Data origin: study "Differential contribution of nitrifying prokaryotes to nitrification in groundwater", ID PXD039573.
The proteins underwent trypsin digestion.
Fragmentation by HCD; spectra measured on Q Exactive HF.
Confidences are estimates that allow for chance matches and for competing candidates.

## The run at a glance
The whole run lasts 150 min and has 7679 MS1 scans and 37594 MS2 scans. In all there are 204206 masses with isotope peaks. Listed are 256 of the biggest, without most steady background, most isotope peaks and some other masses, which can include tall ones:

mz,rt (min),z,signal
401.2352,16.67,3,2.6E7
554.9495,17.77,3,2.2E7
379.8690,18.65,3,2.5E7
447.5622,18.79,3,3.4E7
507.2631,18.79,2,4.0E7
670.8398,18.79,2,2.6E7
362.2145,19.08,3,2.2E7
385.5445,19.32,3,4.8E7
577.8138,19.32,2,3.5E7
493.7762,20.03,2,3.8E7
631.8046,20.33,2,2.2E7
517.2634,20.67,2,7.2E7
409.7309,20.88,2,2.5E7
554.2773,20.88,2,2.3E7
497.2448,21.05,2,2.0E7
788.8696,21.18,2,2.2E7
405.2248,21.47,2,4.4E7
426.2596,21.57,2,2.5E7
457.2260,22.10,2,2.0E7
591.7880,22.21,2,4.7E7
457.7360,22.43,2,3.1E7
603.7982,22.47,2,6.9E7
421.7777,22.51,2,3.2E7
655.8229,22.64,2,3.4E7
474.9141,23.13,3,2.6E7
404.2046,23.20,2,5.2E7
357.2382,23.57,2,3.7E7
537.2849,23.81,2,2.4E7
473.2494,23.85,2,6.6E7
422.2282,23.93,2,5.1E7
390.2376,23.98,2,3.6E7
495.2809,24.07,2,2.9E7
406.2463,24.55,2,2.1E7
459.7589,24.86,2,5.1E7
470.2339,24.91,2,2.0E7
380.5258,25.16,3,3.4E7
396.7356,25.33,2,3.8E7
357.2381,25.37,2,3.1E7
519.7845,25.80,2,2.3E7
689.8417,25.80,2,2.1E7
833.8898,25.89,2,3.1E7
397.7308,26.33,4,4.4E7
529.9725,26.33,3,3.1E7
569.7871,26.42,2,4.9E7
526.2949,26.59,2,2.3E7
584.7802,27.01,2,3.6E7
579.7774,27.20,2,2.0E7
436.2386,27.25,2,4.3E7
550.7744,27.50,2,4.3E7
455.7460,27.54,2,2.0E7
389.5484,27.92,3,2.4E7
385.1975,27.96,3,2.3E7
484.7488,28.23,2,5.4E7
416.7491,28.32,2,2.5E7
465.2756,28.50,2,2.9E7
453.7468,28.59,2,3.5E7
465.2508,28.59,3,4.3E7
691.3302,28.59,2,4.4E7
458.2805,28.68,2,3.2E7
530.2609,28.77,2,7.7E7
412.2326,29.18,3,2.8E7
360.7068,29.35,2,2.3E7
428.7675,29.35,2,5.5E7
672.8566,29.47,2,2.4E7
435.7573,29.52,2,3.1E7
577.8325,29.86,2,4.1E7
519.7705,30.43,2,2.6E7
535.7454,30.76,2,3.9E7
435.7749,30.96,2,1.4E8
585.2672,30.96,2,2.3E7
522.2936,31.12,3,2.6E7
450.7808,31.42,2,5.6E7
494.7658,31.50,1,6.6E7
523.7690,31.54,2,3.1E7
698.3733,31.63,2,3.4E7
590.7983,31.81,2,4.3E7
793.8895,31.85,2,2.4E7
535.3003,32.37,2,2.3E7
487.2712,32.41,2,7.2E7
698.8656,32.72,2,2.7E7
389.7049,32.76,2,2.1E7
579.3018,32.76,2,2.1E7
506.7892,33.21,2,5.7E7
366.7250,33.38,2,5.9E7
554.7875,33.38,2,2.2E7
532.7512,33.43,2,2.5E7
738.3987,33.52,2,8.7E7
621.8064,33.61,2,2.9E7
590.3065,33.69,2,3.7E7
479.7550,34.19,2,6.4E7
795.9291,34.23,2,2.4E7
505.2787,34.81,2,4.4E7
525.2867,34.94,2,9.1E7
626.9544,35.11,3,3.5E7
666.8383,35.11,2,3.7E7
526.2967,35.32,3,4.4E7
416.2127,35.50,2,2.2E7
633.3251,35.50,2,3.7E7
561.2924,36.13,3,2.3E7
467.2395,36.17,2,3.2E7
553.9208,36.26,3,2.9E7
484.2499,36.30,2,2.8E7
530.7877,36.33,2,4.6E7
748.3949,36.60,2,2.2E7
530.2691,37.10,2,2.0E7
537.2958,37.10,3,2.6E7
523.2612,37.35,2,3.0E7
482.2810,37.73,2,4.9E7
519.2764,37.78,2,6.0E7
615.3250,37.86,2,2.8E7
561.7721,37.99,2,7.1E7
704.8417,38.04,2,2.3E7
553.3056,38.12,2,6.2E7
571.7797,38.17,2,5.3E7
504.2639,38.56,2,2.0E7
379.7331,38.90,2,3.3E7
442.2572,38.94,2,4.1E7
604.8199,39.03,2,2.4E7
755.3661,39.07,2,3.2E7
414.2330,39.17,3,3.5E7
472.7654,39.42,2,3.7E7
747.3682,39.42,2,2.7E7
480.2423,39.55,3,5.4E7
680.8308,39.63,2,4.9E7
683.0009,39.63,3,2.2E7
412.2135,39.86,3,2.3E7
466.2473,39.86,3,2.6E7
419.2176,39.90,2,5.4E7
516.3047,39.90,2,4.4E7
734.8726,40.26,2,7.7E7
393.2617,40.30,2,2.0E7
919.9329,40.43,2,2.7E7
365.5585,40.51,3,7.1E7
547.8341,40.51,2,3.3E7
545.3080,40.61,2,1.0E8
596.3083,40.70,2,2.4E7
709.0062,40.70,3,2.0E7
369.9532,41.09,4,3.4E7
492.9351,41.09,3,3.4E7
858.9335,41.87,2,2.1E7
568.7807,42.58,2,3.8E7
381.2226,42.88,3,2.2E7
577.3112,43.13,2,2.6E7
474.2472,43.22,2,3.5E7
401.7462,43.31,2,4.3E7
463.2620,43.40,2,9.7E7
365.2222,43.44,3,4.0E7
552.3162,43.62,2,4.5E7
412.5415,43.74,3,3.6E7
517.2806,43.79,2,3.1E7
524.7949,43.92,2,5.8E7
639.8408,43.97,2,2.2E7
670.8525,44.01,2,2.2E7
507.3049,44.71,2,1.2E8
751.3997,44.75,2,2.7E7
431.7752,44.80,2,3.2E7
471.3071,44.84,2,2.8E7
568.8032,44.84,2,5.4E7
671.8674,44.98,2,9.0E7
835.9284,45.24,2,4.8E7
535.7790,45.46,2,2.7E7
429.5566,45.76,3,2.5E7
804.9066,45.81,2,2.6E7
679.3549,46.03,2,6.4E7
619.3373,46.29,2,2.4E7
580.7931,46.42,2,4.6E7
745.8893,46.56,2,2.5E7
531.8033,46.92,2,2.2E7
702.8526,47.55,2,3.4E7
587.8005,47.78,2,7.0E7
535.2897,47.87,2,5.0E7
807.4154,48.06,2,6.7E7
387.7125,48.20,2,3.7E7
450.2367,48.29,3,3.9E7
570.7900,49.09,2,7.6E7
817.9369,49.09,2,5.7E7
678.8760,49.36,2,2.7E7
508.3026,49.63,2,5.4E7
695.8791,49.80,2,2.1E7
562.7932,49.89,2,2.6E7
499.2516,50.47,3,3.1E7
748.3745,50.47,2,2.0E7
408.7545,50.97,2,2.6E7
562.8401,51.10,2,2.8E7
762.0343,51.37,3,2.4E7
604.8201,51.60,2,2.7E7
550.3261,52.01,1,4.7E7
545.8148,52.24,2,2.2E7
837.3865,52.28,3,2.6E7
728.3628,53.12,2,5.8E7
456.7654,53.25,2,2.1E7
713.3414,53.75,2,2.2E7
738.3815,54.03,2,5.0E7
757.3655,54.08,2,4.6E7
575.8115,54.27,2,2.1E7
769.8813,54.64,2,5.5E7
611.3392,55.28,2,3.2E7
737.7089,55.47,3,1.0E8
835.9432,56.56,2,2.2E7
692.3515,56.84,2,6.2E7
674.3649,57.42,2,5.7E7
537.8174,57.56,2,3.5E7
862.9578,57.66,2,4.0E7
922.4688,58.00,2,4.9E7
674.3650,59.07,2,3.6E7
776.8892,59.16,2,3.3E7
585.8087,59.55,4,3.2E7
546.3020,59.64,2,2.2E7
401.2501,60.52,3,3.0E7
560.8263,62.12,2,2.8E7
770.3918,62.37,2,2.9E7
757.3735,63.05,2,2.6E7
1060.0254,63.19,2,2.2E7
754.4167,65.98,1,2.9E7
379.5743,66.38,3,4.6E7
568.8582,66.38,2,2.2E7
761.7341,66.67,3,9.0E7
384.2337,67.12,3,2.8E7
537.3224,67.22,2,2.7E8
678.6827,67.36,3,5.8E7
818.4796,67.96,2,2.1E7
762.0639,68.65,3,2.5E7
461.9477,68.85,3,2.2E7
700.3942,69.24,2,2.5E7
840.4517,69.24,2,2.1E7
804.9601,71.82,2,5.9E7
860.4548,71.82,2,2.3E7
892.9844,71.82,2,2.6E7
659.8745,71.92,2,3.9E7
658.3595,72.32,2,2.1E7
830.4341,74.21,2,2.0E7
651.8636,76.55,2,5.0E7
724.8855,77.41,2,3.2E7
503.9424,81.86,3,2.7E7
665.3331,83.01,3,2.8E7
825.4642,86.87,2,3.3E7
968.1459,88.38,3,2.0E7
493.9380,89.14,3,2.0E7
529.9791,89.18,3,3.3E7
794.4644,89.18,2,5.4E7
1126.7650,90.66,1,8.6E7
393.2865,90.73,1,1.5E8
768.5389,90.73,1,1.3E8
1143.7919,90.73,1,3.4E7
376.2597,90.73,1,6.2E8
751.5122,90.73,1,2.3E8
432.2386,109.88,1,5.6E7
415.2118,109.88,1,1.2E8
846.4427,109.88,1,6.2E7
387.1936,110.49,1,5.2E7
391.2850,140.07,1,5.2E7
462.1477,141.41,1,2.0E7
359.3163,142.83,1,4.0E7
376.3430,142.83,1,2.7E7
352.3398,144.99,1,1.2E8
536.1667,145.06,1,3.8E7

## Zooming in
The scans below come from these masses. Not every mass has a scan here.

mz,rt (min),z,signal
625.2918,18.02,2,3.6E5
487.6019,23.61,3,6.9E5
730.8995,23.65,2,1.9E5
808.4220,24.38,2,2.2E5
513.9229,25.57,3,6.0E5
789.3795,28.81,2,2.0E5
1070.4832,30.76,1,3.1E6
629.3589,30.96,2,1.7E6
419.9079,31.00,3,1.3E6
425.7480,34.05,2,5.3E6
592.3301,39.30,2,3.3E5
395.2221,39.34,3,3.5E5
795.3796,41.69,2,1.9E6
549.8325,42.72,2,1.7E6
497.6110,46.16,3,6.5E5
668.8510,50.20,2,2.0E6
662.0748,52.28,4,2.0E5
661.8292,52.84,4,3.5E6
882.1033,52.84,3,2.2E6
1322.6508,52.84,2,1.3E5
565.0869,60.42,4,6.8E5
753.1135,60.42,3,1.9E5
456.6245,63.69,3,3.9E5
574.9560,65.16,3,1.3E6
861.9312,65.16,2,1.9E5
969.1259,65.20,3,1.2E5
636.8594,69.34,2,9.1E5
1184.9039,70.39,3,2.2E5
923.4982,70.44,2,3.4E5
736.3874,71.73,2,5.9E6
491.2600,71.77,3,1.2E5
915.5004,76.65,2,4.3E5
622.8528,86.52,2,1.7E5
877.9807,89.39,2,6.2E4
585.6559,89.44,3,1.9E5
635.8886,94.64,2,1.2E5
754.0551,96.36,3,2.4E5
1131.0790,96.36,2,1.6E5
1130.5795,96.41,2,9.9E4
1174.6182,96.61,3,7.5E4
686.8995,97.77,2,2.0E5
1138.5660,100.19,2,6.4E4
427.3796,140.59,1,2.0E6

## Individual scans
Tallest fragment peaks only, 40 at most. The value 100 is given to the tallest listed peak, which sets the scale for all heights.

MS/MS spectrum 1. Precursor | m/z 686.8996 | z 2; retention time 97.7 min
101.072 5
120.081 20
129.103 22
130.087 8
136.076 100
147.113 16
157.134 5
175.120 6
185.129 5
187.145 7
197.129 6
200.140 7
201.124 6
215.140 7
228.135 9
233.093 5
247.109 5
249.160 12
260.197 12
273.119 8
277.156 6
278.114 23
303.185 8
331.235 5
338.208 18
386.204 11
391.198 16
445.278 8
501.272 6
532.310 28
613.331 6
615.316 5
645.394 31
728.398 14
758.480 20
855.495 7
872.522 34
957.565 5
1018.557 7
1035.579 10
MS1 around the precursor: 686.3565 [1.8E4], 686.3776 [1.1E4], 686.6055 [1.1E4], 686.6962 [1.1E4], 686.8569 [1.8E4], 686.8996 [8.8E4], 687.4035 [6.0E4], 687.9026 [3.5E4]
Assigned peaks: 147.113 is y1; 260.197 is y2; 331.235 is y3; 445.278 is y4; 532.310 is y5; 645.394 is y6; 758.480 is y7; 872.522 is y8; 1035.579 is y9; 338.208 is b3; 501.272 is b4; 615.316 is b5; 728.398 is b6; 129.103 is y1-H2O; 130.087 is y1-NH3; 855.495 is y8-NH3; 1018.557 is y9-NH3; 197.129 is a2; 157.134 is int(AI-CO); 185.129 is int(AI); 200.140 is int(NL-CO); 201.124 is int(LS); 228.135 is int(NL); 249.160 is int(LY-CO); 273.119 is int(SNA); 277.156 is int(LY); 278.114 is int(YN); 386.204 is int(LSNA); 391.198 is int(LYN); 101.072 is immonium Q; 136.076 is immonium Y
Call: [-17.0265]-QILYNLLSNAIK
Posterior probability: 0.99
Other possibilities: n/a

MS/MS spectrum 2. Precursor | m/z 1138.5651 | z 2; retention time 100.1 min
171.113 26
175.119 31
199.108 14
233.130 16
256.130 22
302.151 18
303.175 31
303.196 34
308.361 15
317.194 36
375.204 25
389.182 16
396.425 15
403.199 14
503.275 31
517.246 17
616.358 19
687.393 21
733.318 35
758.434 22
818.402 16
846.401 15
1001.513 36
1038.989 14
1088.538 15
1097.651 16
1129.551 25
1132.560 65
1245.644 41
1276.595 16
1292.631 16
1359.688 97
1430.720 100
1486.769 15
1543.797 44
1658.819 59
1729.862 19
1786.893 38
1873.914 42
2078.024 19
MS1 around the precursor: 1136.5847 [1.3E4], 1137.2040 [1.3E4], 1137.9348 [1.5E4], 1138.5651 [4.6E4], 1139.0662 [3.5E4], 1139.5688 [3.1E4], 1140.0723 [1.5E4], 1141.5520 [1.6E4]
Assigned peaks: 175.119 is y1; 317.194 is y3; 1430.720 is y13; 1729.862 is y16; 1786.893 is y17; 1873.914 is y18; 2078.024 is y20; 199.108 is b2; 256.130 is b3; 403.199 is b4; 733.318 is b8; 846.401 is b9; 171.113 is a2; 375.204 is a4; 818.402 is a9; 1129.551 is precursor-H2O++; 302.151 is int(PGF); 389.182 is int(PGFS)
Call: TPGFSGADLQNLM[+15.9949]NEAAILAAR
Posterior probability: 0.65
Other possibilities: something unlisted [0.35]

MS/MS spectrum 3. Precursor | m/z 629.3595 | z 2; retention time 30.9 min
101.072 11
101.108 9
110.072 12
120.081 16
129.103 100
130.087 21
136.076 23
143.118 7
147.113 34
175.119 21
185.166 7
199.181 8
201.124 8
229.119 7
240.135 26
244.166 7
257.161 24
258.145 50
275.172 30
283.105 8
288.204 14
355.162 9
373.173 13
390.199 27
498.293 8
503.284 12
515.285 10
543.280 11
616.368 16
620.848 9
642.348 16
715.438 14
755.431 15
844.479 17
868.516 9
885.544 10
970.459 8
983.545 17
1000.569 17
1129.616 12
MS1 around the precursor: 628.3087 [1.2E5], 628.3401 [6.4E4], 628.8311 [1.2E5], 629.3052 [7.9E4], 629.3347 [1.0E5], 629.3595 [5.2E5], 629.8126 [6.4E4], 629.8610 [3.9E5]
Assigned peaks: 147.113 is y1; 275.172 is y2; 390.199 is y3; 503.284 is y4; 616.368 is y5; 715.438 is y6; 885.544 is y8; 1000.569 is y9; 1129.616 is y10; 258.145 is b2; 373.173 is b3; 543.280 is b5; 642.348 is b6; 755.431 is b7; 868.516 is b8; 983.545 is b9; 129.103 is y1-H2O; 130.087 is y1-NH3; 257.161 is y2-H2O; 240.135 is b2-H2O; 355.162 is b3-H2O; 101.108 is a1; 515.285 is a5; 620.848 is precursor-NH3++; 201.124 is int(ID-CO); 229.119 is int(ID); 101.072 is immonium Q
Call: KEDGIVLIDQK
Posterior probability: 0.99
Other possibilities: n/a

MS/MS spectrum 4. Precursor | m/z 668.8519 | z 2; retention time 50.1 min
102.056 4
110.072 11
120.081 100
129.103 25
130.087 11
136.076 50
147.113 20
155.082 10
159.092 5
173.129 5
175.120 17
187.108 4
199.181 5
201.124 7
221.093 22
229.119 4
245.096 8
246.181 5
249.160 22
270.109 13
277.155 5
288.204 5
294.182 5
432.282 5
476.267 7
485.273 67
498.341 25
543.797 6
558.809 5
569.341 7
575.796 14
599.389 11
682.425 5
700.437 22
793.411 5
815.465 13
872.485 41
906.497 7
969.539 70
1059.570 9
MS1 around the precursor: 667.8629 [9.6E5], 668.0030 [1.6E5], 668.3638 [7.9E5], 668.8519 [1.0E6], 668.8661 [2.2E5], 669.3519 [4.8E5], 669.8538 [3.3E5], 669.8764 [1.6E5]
Assigned peaks: 175.120 is y1; 288.204 is y2; 498.341 is y4; 599.389 is y5; 700.437 is y6; 815.465 is y7; 872.485 is y8; 969.539 is y9; 485.273 is y9++; 558.809 is y10++; 221.093 is b2; 682.425 is y6-H2O; 476.267 is y9-H2O++; 155.082 is int(PG); 270.109 is int(PGD); 120.081 is immonium F; 136.076 is immonium Y
Call: YGFPGDTTPIIR
Posterior probability: 0.75
Other possibilities: something unlisted [0.25]

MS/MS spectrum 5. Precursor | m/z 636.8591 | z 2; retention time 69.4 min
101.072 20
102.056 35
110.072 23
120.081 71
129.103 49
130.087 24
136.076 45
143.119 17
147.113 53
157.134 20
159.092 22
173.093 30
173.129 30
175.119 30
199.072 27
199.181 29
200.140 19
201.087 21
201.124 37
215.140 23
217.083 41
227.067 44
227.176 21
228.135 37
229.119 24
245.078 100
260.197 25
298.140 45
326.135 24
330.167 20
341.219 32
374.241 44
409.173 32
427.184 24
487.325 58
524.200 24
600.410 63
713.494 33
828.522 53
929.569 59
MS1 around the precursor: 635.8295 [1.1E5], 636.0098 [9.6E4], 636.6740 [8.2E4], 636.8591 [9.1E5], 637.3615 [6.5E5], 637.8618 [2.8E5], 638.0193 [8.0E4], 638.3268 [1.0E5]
Assigned peaks: 147.113 is y1; 260.197 is y2; 374.241 is y3; 487.325 is y4; 600.410 is y5; 713.494 is y6; 828.522 is y7; 929.569 is y8; 245.078 is b2; 129.103 is y1-H2O; 130.087 is y1-NH3; 227.067 is b2-H2O; 326.135 is b3-H2O; 427.184 is b4-H2O; 102.056 is a1; 217.083 is a2; 173.129 is int(VT-CO); 199.181 is int(II-CO); 200.140 is int(LN-CO); 201.124 is int(VT); 227.176 is int(II); 228.135 is int(LN); 229.119 is int(DI); 330.167 is int(TDI); 341.219 is int(ILN)
Call: EDVTDIILNIK
Posterior probability: 0.99
Other possibilities: n/a

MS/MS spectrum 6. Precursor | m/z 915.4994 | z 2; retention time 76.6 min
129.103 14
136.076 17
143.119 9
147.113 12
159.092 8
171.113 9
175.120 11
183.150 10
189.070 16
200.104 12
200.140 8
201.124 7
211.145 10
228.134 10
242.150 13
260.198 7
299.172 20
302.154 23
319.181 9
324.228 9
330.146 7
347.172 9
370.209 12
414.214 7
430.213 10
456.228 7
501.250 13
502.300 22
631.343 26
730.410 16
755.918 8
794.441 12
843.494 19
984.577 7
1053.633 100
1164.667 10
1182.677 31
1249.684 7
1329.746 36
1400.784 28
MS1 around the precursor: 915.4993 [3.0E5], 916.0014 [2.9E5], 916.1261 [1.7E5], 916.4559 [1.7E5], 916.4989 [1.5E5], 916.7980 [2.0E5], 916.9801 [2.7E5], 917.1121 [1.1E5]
Assigned peaks: 147.113 is y1; 260.198 is y2; 502.300 is y5; 631.343 is y6; 730.410 is y7; 843.494 is y8; 1053.633 is y10; 1182.677 is y11; 1329.746 is y12; 1400.784 is y13; 189.070 is b2; 302.154 is b3; 430.213 is b4; 501.250 is b5; 129.103 is y1-H2O; 1164.667 is y11-H2O; 755.918 is y14-H2O++; 143.119 is int(GI-CO); 171.113 is int(GI); 183.150 is int(PI-CO); 200.104 is int(QA); 211.145 is int(PI); 242.150 is int(IQ); 299.172 is int(GIQ); 324.228 is int(PIL); 347.172 is int(QAF); 370.209 is int(GIQA)
Call: MGIQAFEPILVEGNAIK
Posterior probability: 0.99
Other possibilities: n/a

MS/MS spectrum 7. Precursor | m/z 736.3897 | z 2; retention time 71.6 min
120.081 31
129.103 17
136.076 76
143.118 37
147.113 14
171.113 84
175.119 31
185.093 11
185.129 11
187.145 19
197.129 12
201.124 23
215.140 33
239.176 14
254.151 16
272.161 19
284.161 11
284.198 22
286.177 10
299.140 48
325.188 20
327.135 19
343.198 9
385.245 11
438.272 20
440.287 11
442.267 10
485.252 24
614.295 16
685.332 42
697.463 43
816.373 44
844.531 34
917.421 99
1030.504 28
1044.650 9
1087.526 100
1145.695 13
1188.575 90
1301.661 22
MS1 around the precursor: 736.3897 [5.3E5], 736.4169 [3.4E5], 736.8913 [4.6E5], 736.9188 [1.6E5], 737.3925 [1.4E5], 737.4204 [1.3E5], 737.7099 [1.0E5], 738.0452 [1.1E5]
Assigned peaks: 175.119 is y1; 816.373 is y6; 917.421 is y7; 1030.504 is y8; 1087.526 is y9; 1188.575 is y10; 1301.661 is y11; 171.113 is b2; 284.198 is b3; 385.245 is b4; 442.267 is b5; 143.118 is a2; 185.129 is int(AL); 187.145 is int(LT-CO); 197.129 is int(LT-H2O); 215.140 is int(LT); 254.151 is int(LTG-H2O); 272.161 is int(LTG); 286.177 is int(ALT); 343.198 is int(ALTG); 120.081 is immonium F
Call: VALTGLTM[+15.9949]AEFFR
Posterior probability: 0.99
Other possibilities: n/a

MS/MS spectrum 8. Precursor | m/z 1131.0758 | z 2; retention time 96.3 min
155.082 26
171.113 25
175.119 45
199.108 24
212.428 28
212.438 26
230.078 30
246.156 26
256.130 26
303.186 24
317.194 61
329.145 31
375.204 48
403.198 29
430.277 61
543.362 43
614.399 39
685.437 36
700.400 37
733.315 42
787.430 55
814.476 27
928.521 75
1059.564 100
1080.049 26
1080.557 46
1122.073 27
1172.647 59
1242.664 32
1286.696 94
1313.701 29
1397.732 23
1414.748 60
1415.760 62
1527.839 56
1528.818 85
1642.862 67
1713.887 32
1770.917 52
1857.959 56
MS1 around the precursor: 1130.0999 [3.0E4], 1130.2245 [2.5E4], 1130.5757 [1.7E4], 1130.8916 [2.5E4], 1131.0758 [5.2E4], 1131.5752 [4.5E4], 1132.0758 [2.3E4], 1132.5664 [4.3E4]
Assigned peaks: 175.119 is y1; 246.156 is y2; 317.194 is y3; 430.277 is y4; 543.362 is y5; 614.399 is y6; 685.437 is y7; 814.476 is y8; 928.521 is y9; 1059.564 is y10; 1172.647 is y11; 1286.696 is y12; 1414.748 is y13; 1527.839 is y14; 1642.862 is y15; 1713.887 is y16; 1770.917 is y17; 1857.959 is y18; 1080.049 is y21++; 199.108 is b2; 256.130 is b3; 403.198 is b4; 733.315 is b8; 1397.732 is y13-NH3; 171.113 is a2; 375.204 is a4; 155.082 is int(PG); 1080.557 is y21++ M+1; 1415.760 is y13 M+1
Call: TPGFSGADLQNLMNEAAILAAR at M+1
Posterior probability: 0.99
Other possibilities: n/a

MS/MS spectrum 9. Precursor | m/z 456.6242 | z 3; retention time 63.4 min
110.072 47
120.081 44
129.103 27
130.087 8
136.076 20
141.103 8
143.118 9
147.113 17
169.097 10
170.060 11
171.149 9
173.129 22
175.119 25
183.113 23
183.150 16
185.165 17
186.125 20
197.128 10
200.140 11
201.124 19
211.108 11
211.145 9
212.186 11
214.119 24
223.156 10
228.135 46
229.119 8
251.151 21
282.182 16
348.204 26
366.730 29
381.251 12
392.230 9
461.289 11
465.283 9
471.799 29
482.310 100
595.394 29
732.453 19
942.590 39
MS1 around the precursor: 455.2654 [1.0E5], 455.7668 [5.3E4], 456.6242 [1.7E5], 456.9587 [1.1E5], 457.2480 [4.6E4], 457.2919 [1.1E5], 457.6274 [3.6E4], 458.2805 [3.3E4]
Assigned peaks: 175.119 is y1; 482.310 is y4; 595.394 is y5; 732.453 is y6; 366.730 is y6++; 942.590 is y8; 471.799 is y8++; 228.135 is b2; 465.283 is y4-NH3; 211.108 is b2-NH3; 200.140 is a2; 183.150 is int(PI-CO); 186.125 is int(NV-CO); 197.128 is int(VP); 211.145 is int(PI); 214.119 is int(NV); 223.156 is int(IH-CO); 251.151 is int(IH); 348.204 is int(PIH); 461.289 is int(PIHI); 110.072 is immonium H
Call: LNVVPIHIPPLR
Posterior probability: 0.99
Other possibilities: n/a

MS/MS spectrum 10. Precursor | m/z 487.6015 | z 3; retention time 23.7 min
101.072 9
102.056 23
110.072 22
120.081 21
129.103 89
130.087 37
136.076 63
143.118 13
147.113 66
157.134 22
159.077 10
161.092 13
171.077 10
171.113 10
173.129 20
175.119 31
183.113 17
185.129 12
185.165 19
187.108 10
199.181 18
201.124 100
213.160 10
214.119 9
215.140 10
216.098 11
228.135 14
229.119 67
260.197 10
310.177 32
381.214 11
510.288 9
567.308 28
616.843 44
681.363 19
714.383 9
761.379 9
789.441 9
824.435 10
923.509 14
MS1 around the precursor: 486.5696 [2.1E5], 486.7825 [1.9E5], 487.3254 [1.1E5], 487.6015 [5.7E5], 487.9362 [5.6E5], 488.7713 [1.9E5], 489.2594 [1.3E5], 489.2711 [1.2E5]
Assigned peaks: 147.113 is y1; 310.177 is y2; 381.214 is y3; 510.288 is y9++; 567.308 is y10++; 616.843 is y11++; 681.363 is y12++; 229.119 is b2; 129.103 is y1-H2O; 130.087 is y1-NH3; 201.124 is a2; 143.118 is int(VA-CO); 159.077 is int(TG); 171.113 is int(VA); 214.119 is int(VN); 216.098 is int(NT); 228.135 is int(QV); 101.072 is immonium Q; 102.056 is immonium E; 136.076 is immonium Y
Call: VEVNTGRPQVAYK
Posterior probability: 0.99
Other possibilities: n/a

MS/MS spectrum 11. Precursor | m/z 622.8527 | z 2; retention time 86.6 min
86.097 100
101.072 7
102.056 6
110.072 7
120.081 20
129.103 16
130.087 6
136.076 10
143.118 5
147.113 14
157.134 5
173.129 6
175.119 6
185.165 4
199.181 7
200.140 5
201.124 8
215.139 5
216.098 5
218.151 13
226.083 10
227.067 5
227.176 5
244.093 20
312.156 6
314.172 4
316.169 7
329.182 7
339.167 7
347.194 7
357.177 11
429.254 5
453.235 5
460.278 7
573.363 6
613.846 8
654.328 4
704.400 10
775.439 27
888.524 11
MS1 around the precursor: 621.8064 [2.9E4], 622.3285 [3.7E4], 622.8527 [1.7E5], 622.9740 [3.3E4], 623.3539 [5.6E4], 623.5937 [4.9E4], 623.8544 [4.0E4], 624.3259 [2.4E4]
Assigned peaks: 147.113 is y1; 218.151 is y2; 347.194 is y3; 460.278 is y4; 573.363 is y5; 704.400 is y6; 775.439 is y7; 888.524 is y8; 244.093 is b2; 357.177 is b3; 129.103 is y1-H2O; 130.087 is y1-NH3; 200.140 is y2-H2O; 201.124 is y2-NH3; 226.083 is b2-H2O; 227.067 is b2-NH3; 339.167 is b3-H2O; 453.235 is b4-NH3; 654.328 is b6-H2O; 101.072 is a1; 216.098 is a2; 329.182 is a3; 613.846 is precursor-H2O++; 199.181 is int(II-CO); 227.176 is int(II); 314.172 is int(LEA); 316.169 is int(IAM); 429.254 is int(IIAM); 86.097 is immonium L/I; 102.056 is immonium E
Call: QDIIAMLLEAK
Posterior probability: 0.99
Other possibilities: n/a

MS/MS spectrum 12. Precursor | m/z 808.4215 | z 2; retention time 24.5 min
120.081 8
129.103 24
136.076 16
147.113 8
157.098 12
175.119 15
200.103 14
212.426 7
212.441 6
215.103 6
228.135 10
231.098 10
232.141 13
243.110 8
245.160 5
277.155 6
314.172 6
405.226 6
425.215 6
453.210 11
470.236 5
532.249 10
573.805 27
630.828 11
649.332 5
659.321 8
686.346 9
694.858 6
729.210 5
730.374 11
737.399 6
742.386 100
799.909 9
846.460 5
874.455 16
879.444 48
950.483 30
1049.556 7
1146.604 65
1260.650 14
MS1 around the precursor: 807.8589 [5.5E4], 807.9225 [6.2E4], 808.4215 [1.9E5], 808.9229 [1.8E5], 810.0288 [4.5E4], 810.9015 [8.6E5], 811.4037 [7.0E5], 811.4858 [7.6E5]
Assigned peaks: 175.119 is y1; 232.141 is y2; 532.249 is y6; 742.386 is y8; 879.444 is y9; 950.483 is y10; 1049.556 is y11; 1146.604 is y12; 573.805 is y12++; 1260.650 is y13; 630.828 is y13++; 694.858 is y14++; 730.374 is y15++; 157.098 is b2; 228.135 is b3; 470.236 is b5; 737.399 is b8; 874.455 is b9; 686.346 is y14-NH3++; 453.210 is b5-NH3; 649.332 is b7-NH3; 129.103 is a2; 846.460 is a9; 799.909 is precursor-NH3++; 200.103 is int(AQ); 243.110 is int(QN); 405.226 is int(PVAH)
Call: GVAQNPVAHPLGGGEGR
Posterior probability: 0.99
Other possibilities: n/a

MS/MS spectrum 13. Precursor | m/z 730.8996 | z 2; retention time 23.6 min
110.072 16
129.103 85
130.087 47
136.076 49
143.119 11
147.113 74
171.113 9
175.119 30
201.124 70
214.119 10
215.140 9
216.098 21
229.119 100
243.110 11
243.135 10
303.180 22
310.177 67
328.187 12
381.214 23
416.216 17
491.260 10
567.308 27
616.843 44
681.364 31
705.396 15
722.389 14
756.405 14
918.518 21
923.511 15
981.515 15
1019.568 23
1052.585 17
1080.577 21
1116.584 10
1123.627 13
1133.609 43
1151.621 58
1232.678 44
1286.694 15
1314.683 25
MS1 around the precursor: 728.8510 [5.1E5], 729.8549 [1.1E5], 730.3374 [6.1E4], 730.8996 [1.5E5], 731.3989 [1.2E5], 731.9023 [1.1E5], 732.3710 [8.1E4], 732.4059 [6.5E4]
Same neutral mass as scan 10, in a different charge state and at about the same time. The peaks in common include that scan's b2, y1, y2, y3, y10++, y11++ and y12++.
Assigned peaks: 147.113 is y1; 310.177 is y2; 381.214 is y3; 705.396 is y6; 918.518 is y8; 1019.568 is y9; 1133.609 is y10; 567.308 is y10++; 1232.678 is y11; 616.843 is y11++; 681.364 is y12++; 229.119 is b2; 328.187 is b3; 756.405 is b7; 981.515 is b9; 491.260 is b9++; 1080.577 is b10; 1151.621 is b11; 1314.683 is b12; 129.103 is y1-H2O; 130.087 is y1-NH3; 1116.584 is y10-NH3; 201.124 is a2; 1052.585 is a10; 1123.627 is a11; 1286.694 is a12; 722.389 is precursor-NH3++; 143.119 is int(VA-CO); 171.113 is int(VA); 214.119 is int(VN); 216.098 is int(NT); 136.076 is immonium Y
Call: VEVNTGRPQVAYK
Posterior probability: 0.99
Other possibilities: n/a

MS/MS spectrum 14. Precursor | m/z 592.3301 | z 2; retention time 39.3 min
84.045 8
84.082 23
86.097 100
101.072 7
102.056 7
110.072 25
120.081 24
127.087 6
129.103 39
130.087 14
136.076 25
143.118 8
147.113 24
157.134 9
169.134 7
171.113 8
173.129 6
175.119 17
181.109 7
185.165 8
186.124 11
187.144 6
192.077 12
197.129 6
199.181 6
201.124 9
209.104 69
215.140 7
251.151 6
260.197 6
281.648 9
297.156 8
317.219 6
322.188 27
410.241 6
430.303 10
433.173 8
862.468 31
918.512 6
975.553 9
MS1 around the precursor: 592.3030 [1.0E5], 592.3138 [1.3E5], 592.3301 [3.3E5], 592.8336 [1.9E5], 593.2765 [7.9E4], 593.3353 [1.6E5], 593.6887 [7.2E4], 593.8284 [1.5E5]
Assigned peaks: 147.113 is y1; 260.197 is y2; 317.219 is y3; 430.303 is y4; 862.468 is y8; 975.553 is y9; 209.104 is b2; 322.188 is b3; 129.103 is y1-H2O; 130.087 is y1-NH3; 181.109 is a2; 143.118 is int(IG-CO); 171.113 is int(IG); 251.151 is int(HL); 433.173 is int(PYGD); 84.082 is immonium K-NH3; 86.097 is immonium L/I; 110.072 is immonium H; 136.076 is immonium Y
Call: AHLPYGDIGIK
Posterior probability: 0.98
Other possibilities: n/a

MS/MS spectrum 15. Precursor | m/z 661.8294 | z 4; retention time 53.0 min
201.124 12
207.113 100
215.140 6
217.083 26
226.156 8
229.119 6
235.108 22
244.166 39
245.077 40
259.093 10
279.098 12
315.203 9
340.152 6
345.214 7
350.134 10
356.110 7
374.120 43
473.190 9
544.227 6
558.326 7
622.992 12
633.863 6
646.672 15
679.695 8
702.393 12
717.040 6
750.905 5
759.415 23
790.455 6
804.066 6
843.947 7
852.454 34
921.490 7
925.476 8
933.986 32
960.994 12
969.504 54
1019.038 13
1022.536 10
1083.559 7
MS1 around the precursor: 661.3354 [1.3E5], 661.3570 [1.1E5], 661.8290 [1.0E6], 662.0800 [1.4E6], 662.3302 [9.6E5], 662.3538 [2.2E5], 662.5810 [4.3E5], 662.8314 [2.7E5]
Assigned peaks: 244.166 is y2; 345.214 is y3; 558.326 is y5; 633.863 is y11++; 702.393 is y12++; 759.415 is y13++; 852.454 is y14++; 933.986 is y15++; 622.992 is y15+++; 969.504 is y16++; 646.672 is y16+++; 1019.038 is y17++; 679.695 is y17+++; 1083.559 is y18++; 804.066 is y20+++; 235.108 is b2; 350.134 is b3; 226.156 is y2-H2O; 750.905 is y13-NH3++; 843.947 is y14-NH3++; 925.476 is y15-NH3++; 960.994 is y16-NH3++; 207.113 is a2; 201.124 is int(EV-CO); 217.083 is int(DE-CO); 229.119 is int(EV); 245.077 is int(DE); 259.093 is int(EE); 279.098 is int(YD); 356.110 is int(DEE-H2O); 374.120 is int(DEE); 473.190 is int(DEEV)
Call: AYDEEVAYWNHNDRPLIVNTPK
Posterior probability: 0.99
Other possibilities: n/a

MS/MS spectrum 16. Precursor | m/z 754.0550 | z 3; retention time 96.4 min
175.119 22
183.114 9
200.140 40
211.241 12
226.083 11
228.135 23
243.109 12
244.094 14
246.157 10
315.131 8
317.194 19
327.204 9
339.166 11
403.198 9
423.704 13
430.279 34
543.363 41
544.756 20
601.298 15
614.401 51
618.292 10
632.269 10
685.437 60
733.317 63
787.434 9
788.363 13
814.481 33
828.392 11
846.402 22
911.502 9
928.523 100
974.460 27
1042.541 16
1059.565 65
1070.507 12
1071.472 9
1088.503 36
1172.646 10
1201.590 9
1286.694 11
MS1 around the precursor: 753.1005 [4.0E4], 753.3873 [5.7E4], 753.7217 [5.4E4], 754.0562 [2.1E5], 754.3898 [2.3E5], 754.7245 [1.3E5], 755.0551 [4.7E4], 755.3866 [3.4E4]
Assigned peaks: 175.119 is y1; 246.157 is y2; 317.194 is y3; 430.279 is y4; 543.363 is y5; 614.401 is y6; 685.437 is y7; 814.481 is y8; 928.523 is y9; 1059.565 is y10; 1172.646 is y11; 1286.694 is y12; 403.198 is b4; 618.292 is b7; 733.317 is b8; 846.402 is b9; 974.460 is b10; 1088.503 is b11; 1201.590 is b12; 911.502 is y9-NH3; 1042.541 is y10-NH3; 828.392 is b9-H2O; 1071.472 is b11-NH3; 228.135 is a3; 226.083 is int(NE-H2O); 243.109 is int(QN); 244.094 is int(NE); 315.131 is int(NEA)
Call: TPGFSGADLQNLMNEAAILAAR
Posterior probability: 0.95
Other possibilities: n/a

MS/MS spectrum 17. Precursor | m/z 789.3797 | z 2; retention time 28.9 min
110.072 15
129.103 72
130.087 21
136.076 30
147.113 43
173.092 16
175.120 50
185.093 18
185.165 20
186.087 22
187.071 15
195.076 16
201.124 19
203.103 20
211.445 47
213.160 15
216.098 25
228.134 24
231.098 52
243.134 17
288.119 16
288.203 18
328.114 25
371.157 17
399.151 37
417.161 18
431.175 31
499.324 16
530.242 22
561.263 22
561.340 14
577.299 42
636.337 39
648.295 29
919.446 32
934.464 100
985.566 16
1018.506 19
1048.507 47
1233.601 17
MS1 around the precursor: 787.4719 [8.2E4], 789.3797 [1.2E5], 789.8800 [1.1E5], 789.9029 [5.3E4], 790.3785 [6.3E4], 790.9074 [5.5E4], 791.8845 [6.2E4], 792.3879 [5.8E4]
Assigned peaks: 147.113 is y1; 636.337 is y6; 934.464 is y9; 1048.507 is y10; 231.098 is b2; 417.161 is b4; 530.242 is b5; 129.103 is y1-H2O; 130.087 is y1-NH3; 328.114 is b3-H2O; 399.151 is b4-H2O; 203.103 is a2; 288.119 is int(TDA); 136.076 is immonium Y
Call: ETDALNPSNPYAASK
Posterior probability: 0.90
Other possibilities: n/a

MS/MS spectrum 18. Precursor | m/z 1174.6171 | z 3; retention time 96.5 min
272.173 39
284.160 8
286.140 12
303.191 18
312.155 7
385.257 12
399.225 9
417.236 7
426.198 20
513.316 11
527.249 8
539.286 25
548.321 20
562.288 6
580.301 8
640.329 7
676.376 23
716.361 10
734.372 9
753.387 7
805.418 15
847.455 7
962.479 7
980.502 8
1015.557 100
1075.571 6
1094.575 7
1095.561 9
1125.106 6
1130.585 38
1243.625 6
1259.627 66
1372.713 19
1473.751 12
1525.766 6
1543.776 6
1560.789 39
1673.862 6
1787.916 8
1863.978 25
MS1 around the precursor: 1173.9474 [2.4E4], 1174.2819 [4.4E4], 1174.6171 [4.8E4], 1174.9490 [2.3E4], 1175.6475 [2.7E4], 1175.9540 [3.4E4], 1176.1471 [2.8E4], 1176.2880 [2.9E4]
Assigned peaks: 272.173 is y2; 385.257 is y3; 513.316 is y4; 676.376 is y5; 805.418 is y6; 1015.557 is y8; 1130.585 is y9; 1259.627 is y10; 1372.713 is y11; 1473.751 is y12; 1560.789 is y13; 1673.862 is y14; 1787.916 is y15; 417.236 is b4; 580.301 is b5; 980.502 is b9; 1543.776 is y13-NH3; 286.140 is b3-H2O; 399.225 is b4-H2O; 562.288 is b5-H2O; 734.372 is b7-H2O; 847.455 is b8-H2O; 962.479 is b9-H2O; 1075.571 is b10-H2O; 312.155 is int(PDV); 426.198 is int(PDVN); 539.286 is int(PDVNI)
Call: TTTLYTALDILNTPDVNISTIEDPIEYQIPR at M+2
Posterior probability: 0.95
Other possibilities: n/a

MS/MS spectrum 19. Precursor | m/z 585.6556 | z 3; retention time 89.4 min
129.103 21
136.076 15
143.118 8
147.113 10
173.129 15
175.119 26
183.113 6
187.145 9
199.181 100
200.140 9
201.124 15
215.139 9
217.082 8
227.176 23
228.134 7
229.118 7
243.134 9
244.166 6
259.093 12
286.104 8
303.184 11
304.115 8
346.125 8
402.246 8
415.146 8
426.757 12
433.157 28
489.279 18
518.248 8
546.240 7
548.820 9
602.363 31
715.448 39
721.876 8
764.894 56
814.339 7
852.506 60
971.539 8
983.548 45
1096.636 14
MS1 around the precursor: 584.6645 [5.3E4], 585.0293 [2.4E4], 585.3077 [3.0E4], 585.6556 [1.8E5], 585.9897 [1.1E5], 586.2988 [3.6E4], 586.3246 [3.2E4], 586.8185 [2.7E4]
Assigned peaks: 175.119 is y1; 402.246 is y3; 489.279 is y4; 602.363 is y5; 715.448 is y6; 852.506 is y7; 426.757 is y7++; 983.548 is y8; 1096.636 is y9; 548.820 is y9++; 764.894 is y13++; 227.176 is b2; 199.181 is a2; 173.129 is int(IS-CO); 183.113 is int(IS-H2O); 200.140 is int(QV-CO); 201.124 is int(IS); 215.139 is int(EI-CO); 217.082 is int(SE); 228.134 is int(QV); 243.134 is int(EI); 259.093 is int(EE); 286.104 is int(SSE-H2O); 304.115 is int(SSE); 346.125 is int(SEE); 433.157 is int(SSEE)
Call: IISSEEIMHLLSQVR
Posterior probability: 0.99
Other possibilities: n/a

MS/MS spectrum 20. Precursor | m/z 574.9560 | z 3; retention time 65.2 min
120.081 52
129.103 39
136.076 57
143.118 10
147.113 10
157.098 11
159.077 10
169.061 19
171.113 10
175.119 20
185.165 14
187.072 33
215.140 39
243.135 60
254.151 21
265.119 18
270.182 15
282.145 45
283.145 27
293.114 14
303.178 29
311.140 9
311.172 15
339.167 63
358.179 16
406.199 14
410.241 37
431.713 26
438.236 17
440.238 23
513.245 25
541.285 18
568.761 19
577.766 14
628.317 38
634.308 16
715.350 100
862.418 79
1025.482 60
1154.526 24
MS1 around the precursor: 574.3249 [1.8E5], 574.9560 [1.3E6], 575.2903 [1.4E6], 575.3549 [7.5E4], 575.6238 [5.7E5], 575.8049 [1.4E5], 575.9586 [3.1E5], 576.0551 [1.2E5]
Assigned peaks: 175.119 is y1; 303.178 is y3; 440.238 is y4; 541.285 is y5; 628.317 is y6; 715.350 is y7; 358.179 is y7++; 862.418 is y8; 431.713 is y8++; 1025.482 is y9; 513.245 is y9++; 1154.526 is y10; 577.766 is y10++; 634.308 is y11++; 187.072 is b2; 568.761 is y10-H2O++; 169.061 is b2-H2O; 282.145 is b3-H2O; 339.167 is b4-H2O; 438.236 is b5-H2O; 159.077 is a2; 129.103 is int(GV-CO); 143.118 is int(GL-CO); 157.098 is int(GV); 171.113 is int(GL); 215.140 is int(LE-CO); 243.135 is int(LE); 265.119 is int(EY-CO); 270.182 is int(LGV); 283.145 is int(YF-CO); 293.114 is int(EY); 311.140 is int(YF); 406.199 is int(LEY); 120.081 is immonium F; 136.076 is immonium Y
Call: EGLGVLEYFSSTHGAR
Posterior probability: 0.99
Other possibilities: n/a

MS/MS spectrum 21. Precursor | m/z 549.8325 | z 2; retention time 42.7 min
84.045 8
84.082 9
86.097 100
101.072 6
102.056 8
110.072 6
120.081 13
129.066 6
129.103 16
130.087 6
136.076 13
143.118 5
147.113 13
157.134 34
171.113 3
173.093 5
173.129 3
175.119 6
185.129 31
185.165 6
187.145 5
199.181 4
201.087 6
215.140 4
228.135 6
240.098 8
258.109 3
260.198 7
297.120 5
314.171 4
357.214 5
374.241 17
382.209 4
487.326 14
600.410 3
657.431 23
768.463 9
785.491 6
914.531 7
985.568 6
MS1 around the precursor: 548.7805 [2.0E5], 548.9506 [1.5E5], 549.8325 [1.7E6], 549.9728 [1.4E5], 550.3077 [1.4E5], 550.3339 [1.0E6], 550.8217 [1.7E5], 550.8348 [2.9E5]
Assigned peaks: 147.113 is y1; 260.198 is y2; 374.241 is y3; 487.326 is y4; 600.410 is y5; 657.431 is y6; 785.491 is y7; 914.531 is y8; 985.568 is y9; 185.129 is b2; 314.171 is b3; 129.103 is y1-H2O; 130.087 is y1-NH3; 357.214 is y3-NH3; 768.463 is y7-NH3; 157.134 is a2; 143.118 is int(GL-CO); 171.113 is int(GL); 173.093 is int(AE-CO); 201.087 is int(AE); 228.135 is int(IN); 240.098 is int(EQ-H2O); 258.109 is int(EQ); 84.045 is immonium E-H2O; 84.082 is immonium K-NH3; 86.097 is immonium L/I; 101.072 is immonium Q; 102.056 is immonium E
Call: LAEQGLINLK
Posterior probability: 0.99
Other possibilities: n/a

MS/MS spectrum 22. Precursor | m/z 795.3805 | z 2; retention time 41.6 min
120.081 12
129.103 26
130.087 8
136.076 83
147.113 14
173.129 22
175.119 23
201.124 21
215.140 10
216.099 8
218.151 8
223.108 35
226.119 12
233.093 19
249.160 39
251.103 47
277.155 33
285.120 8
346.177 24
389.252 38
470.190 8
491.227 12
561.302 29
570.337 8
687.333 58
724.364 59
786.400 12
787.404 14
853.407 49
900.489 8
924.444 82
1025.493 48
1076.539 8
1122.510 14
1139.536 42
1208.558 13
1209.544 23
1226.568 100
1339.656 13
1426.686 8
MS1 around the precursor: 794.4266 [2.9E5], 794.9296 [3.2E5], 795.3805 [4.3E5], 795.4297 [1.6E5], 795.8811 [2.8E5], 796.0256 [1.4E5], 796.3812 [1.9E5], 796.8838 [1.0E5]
Assigned peaks: 175.119 is y1; 389.252 is y3; 561.302 is y5; 724.364 is y6; 853.407 is y7; 924.444 is y8; 1025.493 is y9; 1139.536 is y10; 1226.568 is y11; 1339.656 is y12; 1426.686 is y13; 251.103 is b2; 1122.510 is y10-NH3; 1208.558 is y11-H2O; 1209.544 is y11-NH3; 233.093 is b2-H2O; 346.177 is b3-H2O; 223.108 is a2; 173.129 is int(SI-CO); 201.124 is int(SI); 215.140 is int(LT); 216.099 is int(NT); 136.076 is immonium Y
Call: YSISNTAEYGDLTR
Posterior probability: 0.99
Other possibilities: n/a

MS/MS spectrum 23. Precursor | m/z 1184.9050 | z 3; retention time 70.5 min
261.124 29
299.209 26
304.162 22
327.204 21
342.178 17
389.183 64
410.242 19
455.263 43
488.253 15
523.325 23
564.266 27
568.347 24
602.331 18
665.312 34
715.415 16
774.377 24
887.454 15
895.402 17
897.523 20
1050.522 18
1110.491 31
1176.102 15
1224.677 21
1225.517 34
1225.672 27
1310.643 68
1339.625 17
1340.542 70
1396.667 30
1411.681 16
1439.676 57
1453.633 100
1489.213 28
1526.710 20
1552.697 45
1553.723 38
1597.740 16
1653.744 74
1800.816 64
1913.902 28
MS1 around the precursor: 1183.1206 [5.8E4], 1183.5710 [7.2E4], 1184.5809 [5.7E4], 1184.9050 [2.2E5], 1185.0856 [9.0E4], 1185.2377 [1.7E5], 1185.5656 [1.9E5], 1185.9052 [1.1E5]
Assigned peaks: 304.162 is y2; 774.377 is y6; 887.454 is y7; 1050.522 is y8; 1310.643 is y10; 1411.681 is y11; 1526.710 is y12; 1597.740 is y13; 1913.902 is y16; 1553.723 is y27++; 1439.676 is b13
Call: IIGYQYVEDDGSVVTSQTADTPYYIQNLDER
Posterior probability: 0.90
Other possibilities: n/a

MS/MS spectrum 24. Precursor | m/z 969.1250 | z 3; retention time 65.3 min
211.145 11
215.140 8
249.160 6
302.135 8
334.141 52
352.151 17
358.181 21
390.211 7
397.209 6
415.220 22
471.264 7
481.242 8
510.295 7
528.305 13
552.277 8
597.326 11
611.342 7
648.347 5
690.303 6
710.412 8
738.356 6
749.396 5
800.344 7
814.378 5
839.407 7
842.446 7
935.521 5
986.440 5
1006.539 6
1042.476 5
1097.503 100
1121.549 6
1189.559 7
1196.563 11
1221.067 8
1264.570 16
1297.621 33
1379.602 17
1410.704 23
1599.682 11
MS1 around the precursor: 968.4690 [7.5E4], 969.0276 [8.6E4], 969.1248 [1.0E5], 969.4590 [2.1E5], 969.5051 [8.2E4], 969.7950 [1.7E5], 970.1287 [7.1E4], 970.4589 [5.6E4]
Assigned peaks: 481.242 is y4; 552.277 is y5; 738.356 is y6; 839.407 is y7; 1264.570 is y12; 1221.067 is y23++; 352.151 is b3; 334.141 is b3-H2O
Call: STYLPLMLTGNVGYMGSGSHTWAGNYK
Posterior probability: 0.90
Other possibilities: n/a

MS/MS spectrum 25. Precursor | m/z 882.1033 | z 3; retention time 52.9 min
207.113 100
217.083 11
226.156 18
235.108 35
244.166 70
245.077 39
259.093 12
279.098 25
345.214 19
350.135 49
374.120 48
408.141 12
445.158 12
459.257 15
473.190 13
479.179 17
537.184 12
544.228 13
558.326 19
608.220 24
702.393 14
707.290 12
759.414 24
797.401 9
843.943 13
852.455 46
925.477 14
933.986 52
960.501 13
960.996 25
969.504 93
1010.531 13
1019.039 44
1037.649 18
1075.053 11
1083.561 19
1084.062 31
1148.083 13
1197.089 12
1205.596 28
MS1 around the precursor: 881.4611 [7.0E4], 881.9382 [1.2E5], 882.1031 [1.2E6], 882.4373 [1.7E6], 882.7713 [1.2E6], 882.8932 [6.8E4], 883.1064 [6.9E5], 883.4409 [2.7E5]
The same neutral mass as scan 15, at another charge and at about the same time. The peaks in common include scan 15's y5, y12++, y13++, y14++, y15++, y16++, y17++ and y18++.
Assigned peaks: 244.166 is y2; 345.214 is y3; 459.257 is y4; 558.326 is y5; 1037.649 is y9; 702.393 is y12++; 759.414 is y13++; 852.455 is y14++; 933.986 is y15++; 969.504 is y16++; 1019.039 is y17++; 1083.561 is y18++; 1148.083 is y19++; 1205.596 is y20++; 235.108 is b2; 350.135 is b3; 479.179 is b4; 608.220 is b5; 707.290 is b6; 226.156 is y2-H2O; 843.943 is y14-NH3++; 925.477 is y15-NH3++; 960.501 is y16-H2O++; 960.996 is y16-NH3++; 1010.531 is y17-NH3++; 1075.053 is y18-NH3++; 1197.089 is y20-NH3++; 207.113 is a2; 217.083 is int(DE-CO); 245.077 is int(DE); 259.093 is int(EE); 279.098 is int(YD); 374.120 is int(DEE); 408.141 is int(YDE); 473.190 is int(DEEV); 537.184 is int(YDEE); 1084.062 is y18++ M+1
Call: AYDEEVAYWNHNDRPLIVNTPK
Posterior probability: 0.99
Other possibilities: n/a

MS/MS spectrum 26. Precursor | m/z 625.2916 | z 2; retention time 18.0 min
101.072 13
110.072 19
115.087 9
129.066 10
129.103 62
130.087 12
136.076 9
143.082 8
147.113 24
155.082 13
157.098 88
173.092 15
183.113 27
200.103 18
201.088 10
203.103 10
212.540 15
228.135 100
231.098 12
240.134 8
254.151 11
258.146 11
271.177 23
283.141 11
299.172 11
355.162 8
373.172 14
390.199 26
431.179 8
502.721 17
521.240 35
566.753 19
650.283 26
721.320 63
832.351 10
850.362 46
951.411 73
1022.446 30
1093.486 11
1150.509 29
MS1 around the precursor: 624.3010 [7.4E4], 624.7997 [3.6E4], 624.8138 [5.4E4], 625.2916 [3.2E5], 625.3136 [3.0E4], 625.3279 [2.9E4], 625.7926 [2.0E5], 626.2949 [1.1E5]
Assigned peaks: 147.113 is y1; 390.199 is y3; 521.240 is y4; 650.283 is y5; 721.320 is y6; 850.362 is y7; 951.411 is y8; 1022.446 is y9; 1093.486 is y10; 1150.509 is y11; 157.098 is b2; 228.135 is b3; 299.172 is b4; 130.087 is y1-NH3; 258.146 is y2-H2O; 373.172 is y3-NH3; 832.351 is y7-H2O; 502.721 is y9-H2O++; 566.753 is y11-H2O++; 129.103 is a2; 271.177 is a4; 101.072 is int(GA-CO); 115.087 is int(AA-CO); 129.066 is int(GA); 143.082 is int(AA); 155.082 is int(AT-H2O); 173.092 is int(AT); 200.103 is int(GAA); 201.088 is int(EA); 203.103 is int(TE-CO); 231.098 is int(TE); 431.179 is int(TEAE)
Call: VGAATEAEMNEK
Posterior probability: 0.99
Other possibilities: n/a

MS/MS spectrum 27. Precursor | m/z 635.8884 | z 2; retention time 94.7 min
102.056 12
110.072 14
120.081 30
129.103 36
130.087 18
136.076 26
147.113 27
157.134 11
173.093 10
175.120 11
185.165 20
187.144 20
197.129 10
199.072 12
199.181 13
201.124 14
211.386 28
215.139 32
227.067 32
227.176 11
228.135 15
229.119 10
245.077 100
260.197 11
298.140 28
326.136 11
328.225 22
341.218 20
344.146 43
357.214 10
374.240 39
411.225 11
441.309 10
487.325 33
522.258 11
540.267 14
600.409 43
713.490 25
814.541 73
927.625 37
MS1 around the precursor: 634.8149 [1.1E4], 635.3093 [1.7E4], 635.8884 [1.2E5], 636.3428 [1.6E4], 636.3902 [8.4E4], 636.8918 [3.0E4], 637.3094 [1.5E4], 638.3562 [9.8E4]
Assigned peaks: 147.113 is y1; 260.197 is y2; 374.240 is y3; 487.325 is y4; 600.409 is y5; 713.490 is y6; 814.541 is y7; 927.625 is y8; 245.077 is b2; 344.146 is b3; 129.103 is y1-H2O; 130.087 is y1-NH3; 357.214 is y3-NH3; 227.067 is b2-H2O; 326.136 is b3-H2O; 540.267 is b5-H2O; 102.056 is a1; 187.144 is int(IT-CO); 197.129 is int(IT-H2O); 199.181 is int(IL-CO); 215.139 is int(IT); 227.176 is int(IL); 228.135 is int(LN); 328.225 is int(ITI); 341.218 is int(LLN); 441.309 is int(ITIL)
Call: EDVITILLNLK
Posterior probability: 0.99
Other possibilities: n/a

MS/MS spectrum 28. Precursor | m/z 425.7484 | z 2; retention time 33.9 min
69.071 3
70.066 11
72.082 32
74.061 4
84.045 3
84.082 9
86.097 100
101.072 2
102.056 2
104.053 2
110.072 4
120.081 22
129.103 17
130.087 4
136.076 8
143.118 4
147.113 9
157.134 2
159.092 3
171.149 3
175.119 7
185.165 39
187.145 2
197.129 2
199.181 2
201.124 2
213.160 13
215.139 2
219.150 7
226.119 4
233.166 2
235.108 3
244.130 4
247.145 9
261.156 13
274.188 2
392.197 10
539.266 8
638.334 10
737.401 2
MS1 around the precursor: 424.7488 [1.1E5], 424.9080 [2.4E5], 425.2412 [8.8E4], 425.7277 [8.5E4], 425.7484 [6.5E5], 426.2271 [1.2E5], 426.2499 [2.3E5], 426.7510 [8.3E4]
Assigned peaks: 147.113 is y1; 261.156 is y2; 392.197 is y3; 539.266 is y4; 638.334 is y5; 737.401 is y6; 213.160 is b2; 129.103 is y1-H2O; 130.087 is y1-NH3; 244.130 is y2-NH3; 185.165 is a2; 219.150 is int(VF-CO); 247.145 is int(VF); 72.082 is immonium V; 84.082 is immonium K-NH3; 86.097 is immonium L/I; 104.053 is immonium M; 120.081 is immonium F
Call: IVVFMNK
Posterior probability: 0.80
Other possibilities: LVVFMNK [0.15]

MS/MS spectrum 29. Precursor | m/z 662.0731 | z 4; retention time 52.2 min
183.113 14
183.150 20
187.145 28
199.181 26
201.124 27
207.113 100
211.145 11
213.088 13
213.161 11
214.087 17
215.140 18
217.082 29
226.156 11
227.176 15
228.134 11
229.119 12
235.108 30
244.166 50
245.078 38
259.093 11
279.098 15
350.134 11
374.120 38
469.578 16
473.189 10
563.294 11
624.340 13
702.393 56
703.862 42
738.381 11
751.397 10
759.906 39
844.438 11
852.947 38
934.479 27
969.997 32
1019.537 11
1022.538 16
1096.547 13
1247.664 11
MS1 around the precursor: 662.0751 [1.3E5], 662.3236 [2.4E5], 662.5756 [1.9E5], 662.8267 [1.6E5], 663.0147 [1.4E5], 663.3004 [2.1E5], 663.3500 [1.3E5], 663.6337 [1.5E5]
Compared with scan 15, this peptide measures about 0.97 Da heavier. Shared peaks include that scan's b2, b3, y2 and y12++. Shifted by that mass, divided by the ion's charge: scan 15's y13++ to 759.906, y14++ to 852.947, y15++ to 934.479, y16++ to 969.997, y17++ to 1019.537.
Assigned peaks: 244.166 is y2; 702.393 is y12++; 759.906 is y13++; 852.947 is y14++; 934.479 is y15++; 969.997 is y16++; 1019.537 is y17++; 235.108 is b2; 350.134 is b3; 226.156 is y2-H2O; 751.397 is y13-NH3++; 844.438 is y14-NH3++; 207.113 is a2; 183.150 is int(PL-CO); 199.181 is int(LI-CO); 201.124 is int(EV-CO); 211.145 is int(PL); 213.161 is int(IV); 217.082 is int(DE-CO); 227.176 is int(LI); 229.119 is int(EV); 245.078 is int(DE); 259.093 is int(EE); 279.098 is int(YD); 374.120 is int(DEE); 473.189 is int(DEEV)
Call: AYDEEVAYWN[+0.9840]HNDRPLIVNTPK
Posterior probability: 0.80
Other possibilities: something unlisted [0.20]

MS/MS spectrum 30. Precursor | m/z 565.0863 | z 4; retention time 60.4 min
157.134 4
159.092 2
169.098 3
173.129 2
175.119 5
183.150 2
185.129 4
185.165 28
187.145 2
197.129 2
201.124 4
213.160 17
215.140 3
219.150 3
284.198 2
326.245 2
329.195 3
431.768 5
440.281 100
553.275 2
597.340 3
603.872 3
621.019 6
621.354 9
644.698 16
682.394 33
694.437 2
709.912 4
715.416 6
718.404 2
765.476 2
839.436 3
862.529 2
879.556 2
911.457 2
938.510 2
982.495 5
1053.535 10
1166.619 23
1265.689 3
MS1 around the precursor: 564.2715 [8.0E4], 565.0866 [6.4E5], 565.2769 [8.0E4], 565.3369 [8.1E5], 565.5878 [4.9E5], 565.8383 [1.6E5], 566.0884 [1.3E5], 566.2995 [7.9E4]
Assigned peaks: 175.119 is y1; 329.195 is y3; 879.556 is y8; 440.281 is y8++; 603.872 is y11++; 709.912 is y13++; 597.340 is y16+++; 621.019 is y17+++; 644.698 is y18+++; 682.394 is y19+++; 715.416 is y20+++; 213.160 is b2; 326.245 is b3; 694.437 is y6-NH3; 765.476 is y7-NH3; 862.529 is y8-NH3; 431.768 is y8-NH3++; 185.165 is a2; 157.134 is int(IA-CO); 169.098 is int(PA); 185.129 is int(IA); 284.198 is int(VIA); 621.354 is y17+++ M+1
Call: IVIAATNRPDVLDPALLRPGR
Posterior probability: 0.99
Other possibilities: n/a

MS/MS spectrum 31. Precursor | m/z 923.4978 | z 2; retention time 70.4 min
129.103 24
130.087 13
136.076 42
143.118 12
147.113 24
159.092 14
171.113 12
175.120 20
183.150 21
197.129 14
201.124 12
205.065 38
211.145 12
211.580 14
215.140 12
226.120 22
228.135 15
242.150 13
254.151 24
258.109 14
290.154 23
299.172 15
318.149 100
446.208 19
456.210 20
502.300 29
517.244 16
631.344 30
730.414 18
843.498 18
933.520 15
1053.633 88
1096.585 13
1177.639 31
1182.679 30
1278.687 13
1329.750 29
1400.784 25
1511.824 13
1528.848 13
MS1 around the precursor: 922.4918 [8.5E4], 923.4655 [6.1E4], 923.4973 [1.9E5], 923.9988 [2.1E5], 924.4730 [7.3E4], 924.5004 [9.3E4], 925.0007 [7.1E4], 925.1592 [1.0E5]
Compared with scan 6, the neutral mass is about 16.00 Da heavier. The peaks in common include scan 6's y5, y6, y7, y8, y10, y11, y12 and y13. Moved by the same mass: that scan's b2 to 205.065, b3 to 318.149, b4 to 446.208, b5 to 517.244.
Assigned peaks: 147.113 is y1; 502.300 is y5; 631.344 is y6; 730.414 is y7; 843.498 is y8; 1053.633 is y10; 1182.679 is y11; 1329.750 is y12; 1400.784 is y13; 1528.848 is y14; 205.065 is b2; 318.149 is b3; 446.208 is b4; 517.244 is b5; 129.103 is y1-H2O; 130.087 is y1-NH3; 1511.824 is y14-NH3; 254.151 is b3-CH4SO; 290.154 is a3; 143.118 is int(GI-CO); 171.113 is int(GI); 183.150 is int(PI-CO); 211.145 is int(PI); 242.150 is int(IQ); 299.172 is int(GIQ)
Call: M[+15.9949]GIQAFEPILVEGNAIK
Posterior probability: 0.99
Other possibilities: n/a

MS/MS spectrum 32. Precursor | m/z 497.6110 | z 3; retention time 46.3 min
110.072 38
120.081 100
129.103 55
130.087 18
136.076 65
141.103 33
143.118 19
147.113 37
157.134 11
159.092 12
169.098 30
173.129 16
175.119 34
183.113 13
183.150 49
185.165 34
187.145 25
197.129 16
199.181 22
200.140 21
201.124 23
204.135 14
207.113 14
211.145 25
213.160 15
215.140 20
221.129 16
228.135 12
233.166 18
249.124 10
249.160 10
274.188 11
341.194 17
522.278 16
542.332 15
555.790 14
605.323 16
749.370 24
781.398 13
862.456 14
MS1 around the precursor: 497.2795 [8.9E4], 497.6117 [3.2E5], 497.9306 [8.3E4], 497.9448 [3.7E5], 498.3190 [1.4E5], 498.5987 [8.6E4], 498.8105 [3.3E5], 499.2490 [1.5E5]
Assigned peaks: 147.113 is y1; 204.135 is y2; 341.194 is y3; 749.370 is y7; 862.456 is y8; 555.790 is y10++; 605.323 is y11++; 169.098 is b2; 129.103 is y1-H2O; 130.087 is y1-NH3; 141.103 is a2; 110.072 is immonium H; 120.081 is immonium F
Call: APIVTFLGHVDHGK
Posterior probability: 0.99
Other possibilities: n/a

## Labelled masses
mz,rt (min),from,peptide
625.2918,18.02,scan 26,VGAATEAEMNEK
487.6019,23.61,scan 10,VEVNTGRPQVAYK
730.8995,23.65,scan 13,VEVNTGRPQVAYK
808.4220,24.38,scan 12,GVAQNPVAHPLGGGEGR
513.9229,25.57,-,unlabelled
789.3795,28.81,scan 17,ETDALNPSNPYAASK
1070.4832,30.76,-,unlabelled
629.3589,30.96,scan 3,KEDGIVLIDQK
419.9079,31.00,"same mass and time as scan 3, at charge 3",KEDGIVLIDQK
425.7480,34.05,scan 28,IVVFMNK (I or L uncertain)
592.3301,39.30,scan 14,AHLPYGDIGIK
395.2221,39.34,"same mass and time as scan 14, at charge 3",AHLPYGDIGIK
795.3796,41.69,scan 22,YSISNTAEYGDLTR
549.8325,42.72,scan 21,LAEQGLINLK
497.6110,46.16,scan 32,APIVTFLGHVDHGK
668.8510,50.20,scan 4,YGFPGDTTPIIR (uncertain)
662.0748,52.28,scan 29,AYDEEVAYWN[+0.9840]HNDRPLIVNTPK (uncertain)
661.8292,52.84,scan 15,AYDEEVAYWNHNDRPLIVNTPK
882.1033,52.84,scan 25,AYDEEVAYWNHNDRPLIVNTPK
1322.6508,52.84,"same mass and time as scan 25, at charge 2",AYDEEVAYWNHNDRPLIVNTPK
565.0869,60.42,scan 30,IVIAATNRPDVLDPALLRPGR
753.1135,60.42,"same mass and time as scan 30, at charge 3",IVIAATNRPDVLDPALLRPGR
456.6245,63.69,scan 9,LNVVPIHIPPLR
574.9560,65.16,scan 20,EGLGVLEYFSSTHGAR
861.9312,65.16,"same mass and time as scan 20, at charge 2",EGLGVLEYFSSTHGAR
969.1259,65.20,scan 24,STYLPLMLTGNVGYMGSGSHTWAGNYK
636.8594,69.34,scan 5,EDVTDIILNIK
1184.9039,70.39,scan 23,IIGYQYVEDDGSVVTSQTADTPYYIQNLDER
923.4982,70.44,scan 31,M[+15.9949]GIQAFEPILVEGNAIK
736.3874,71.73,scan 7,VALTGLTM[+15.9949]AEFFR
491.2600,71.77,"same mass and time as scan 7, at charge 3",VALTGLTM[+15.9949]AEFFR
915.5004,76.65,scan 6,MGIQAFEPILVEGNAIK
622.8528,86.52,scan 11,QDIIAMLLEAK
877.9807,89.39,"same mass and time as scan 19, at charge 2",IISSEEIMHLLSQVR
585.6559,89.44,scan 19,IISSEEIMHLLSQVR
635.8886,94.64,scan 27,EDVITILLNLK
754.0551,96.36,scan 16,TPGFSGADLQNLMNEAAILAAR
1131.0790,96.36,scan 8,TPGFSGADLQNLMNEAAILAAR at M+1
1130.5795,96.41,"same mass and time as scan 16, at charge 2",TPGFSGADLQNLMNEAAILAAR
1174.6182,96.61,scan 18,TTTLYTALDILNTPDVNISTIEDPIEYQIPR at M+2
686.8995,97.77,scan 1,[-17.0265]-QILYNLLSNAIK
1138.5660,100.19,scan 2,TPGFSGADLQNLM[+15.9949]NEAAILAAR (uncertain)
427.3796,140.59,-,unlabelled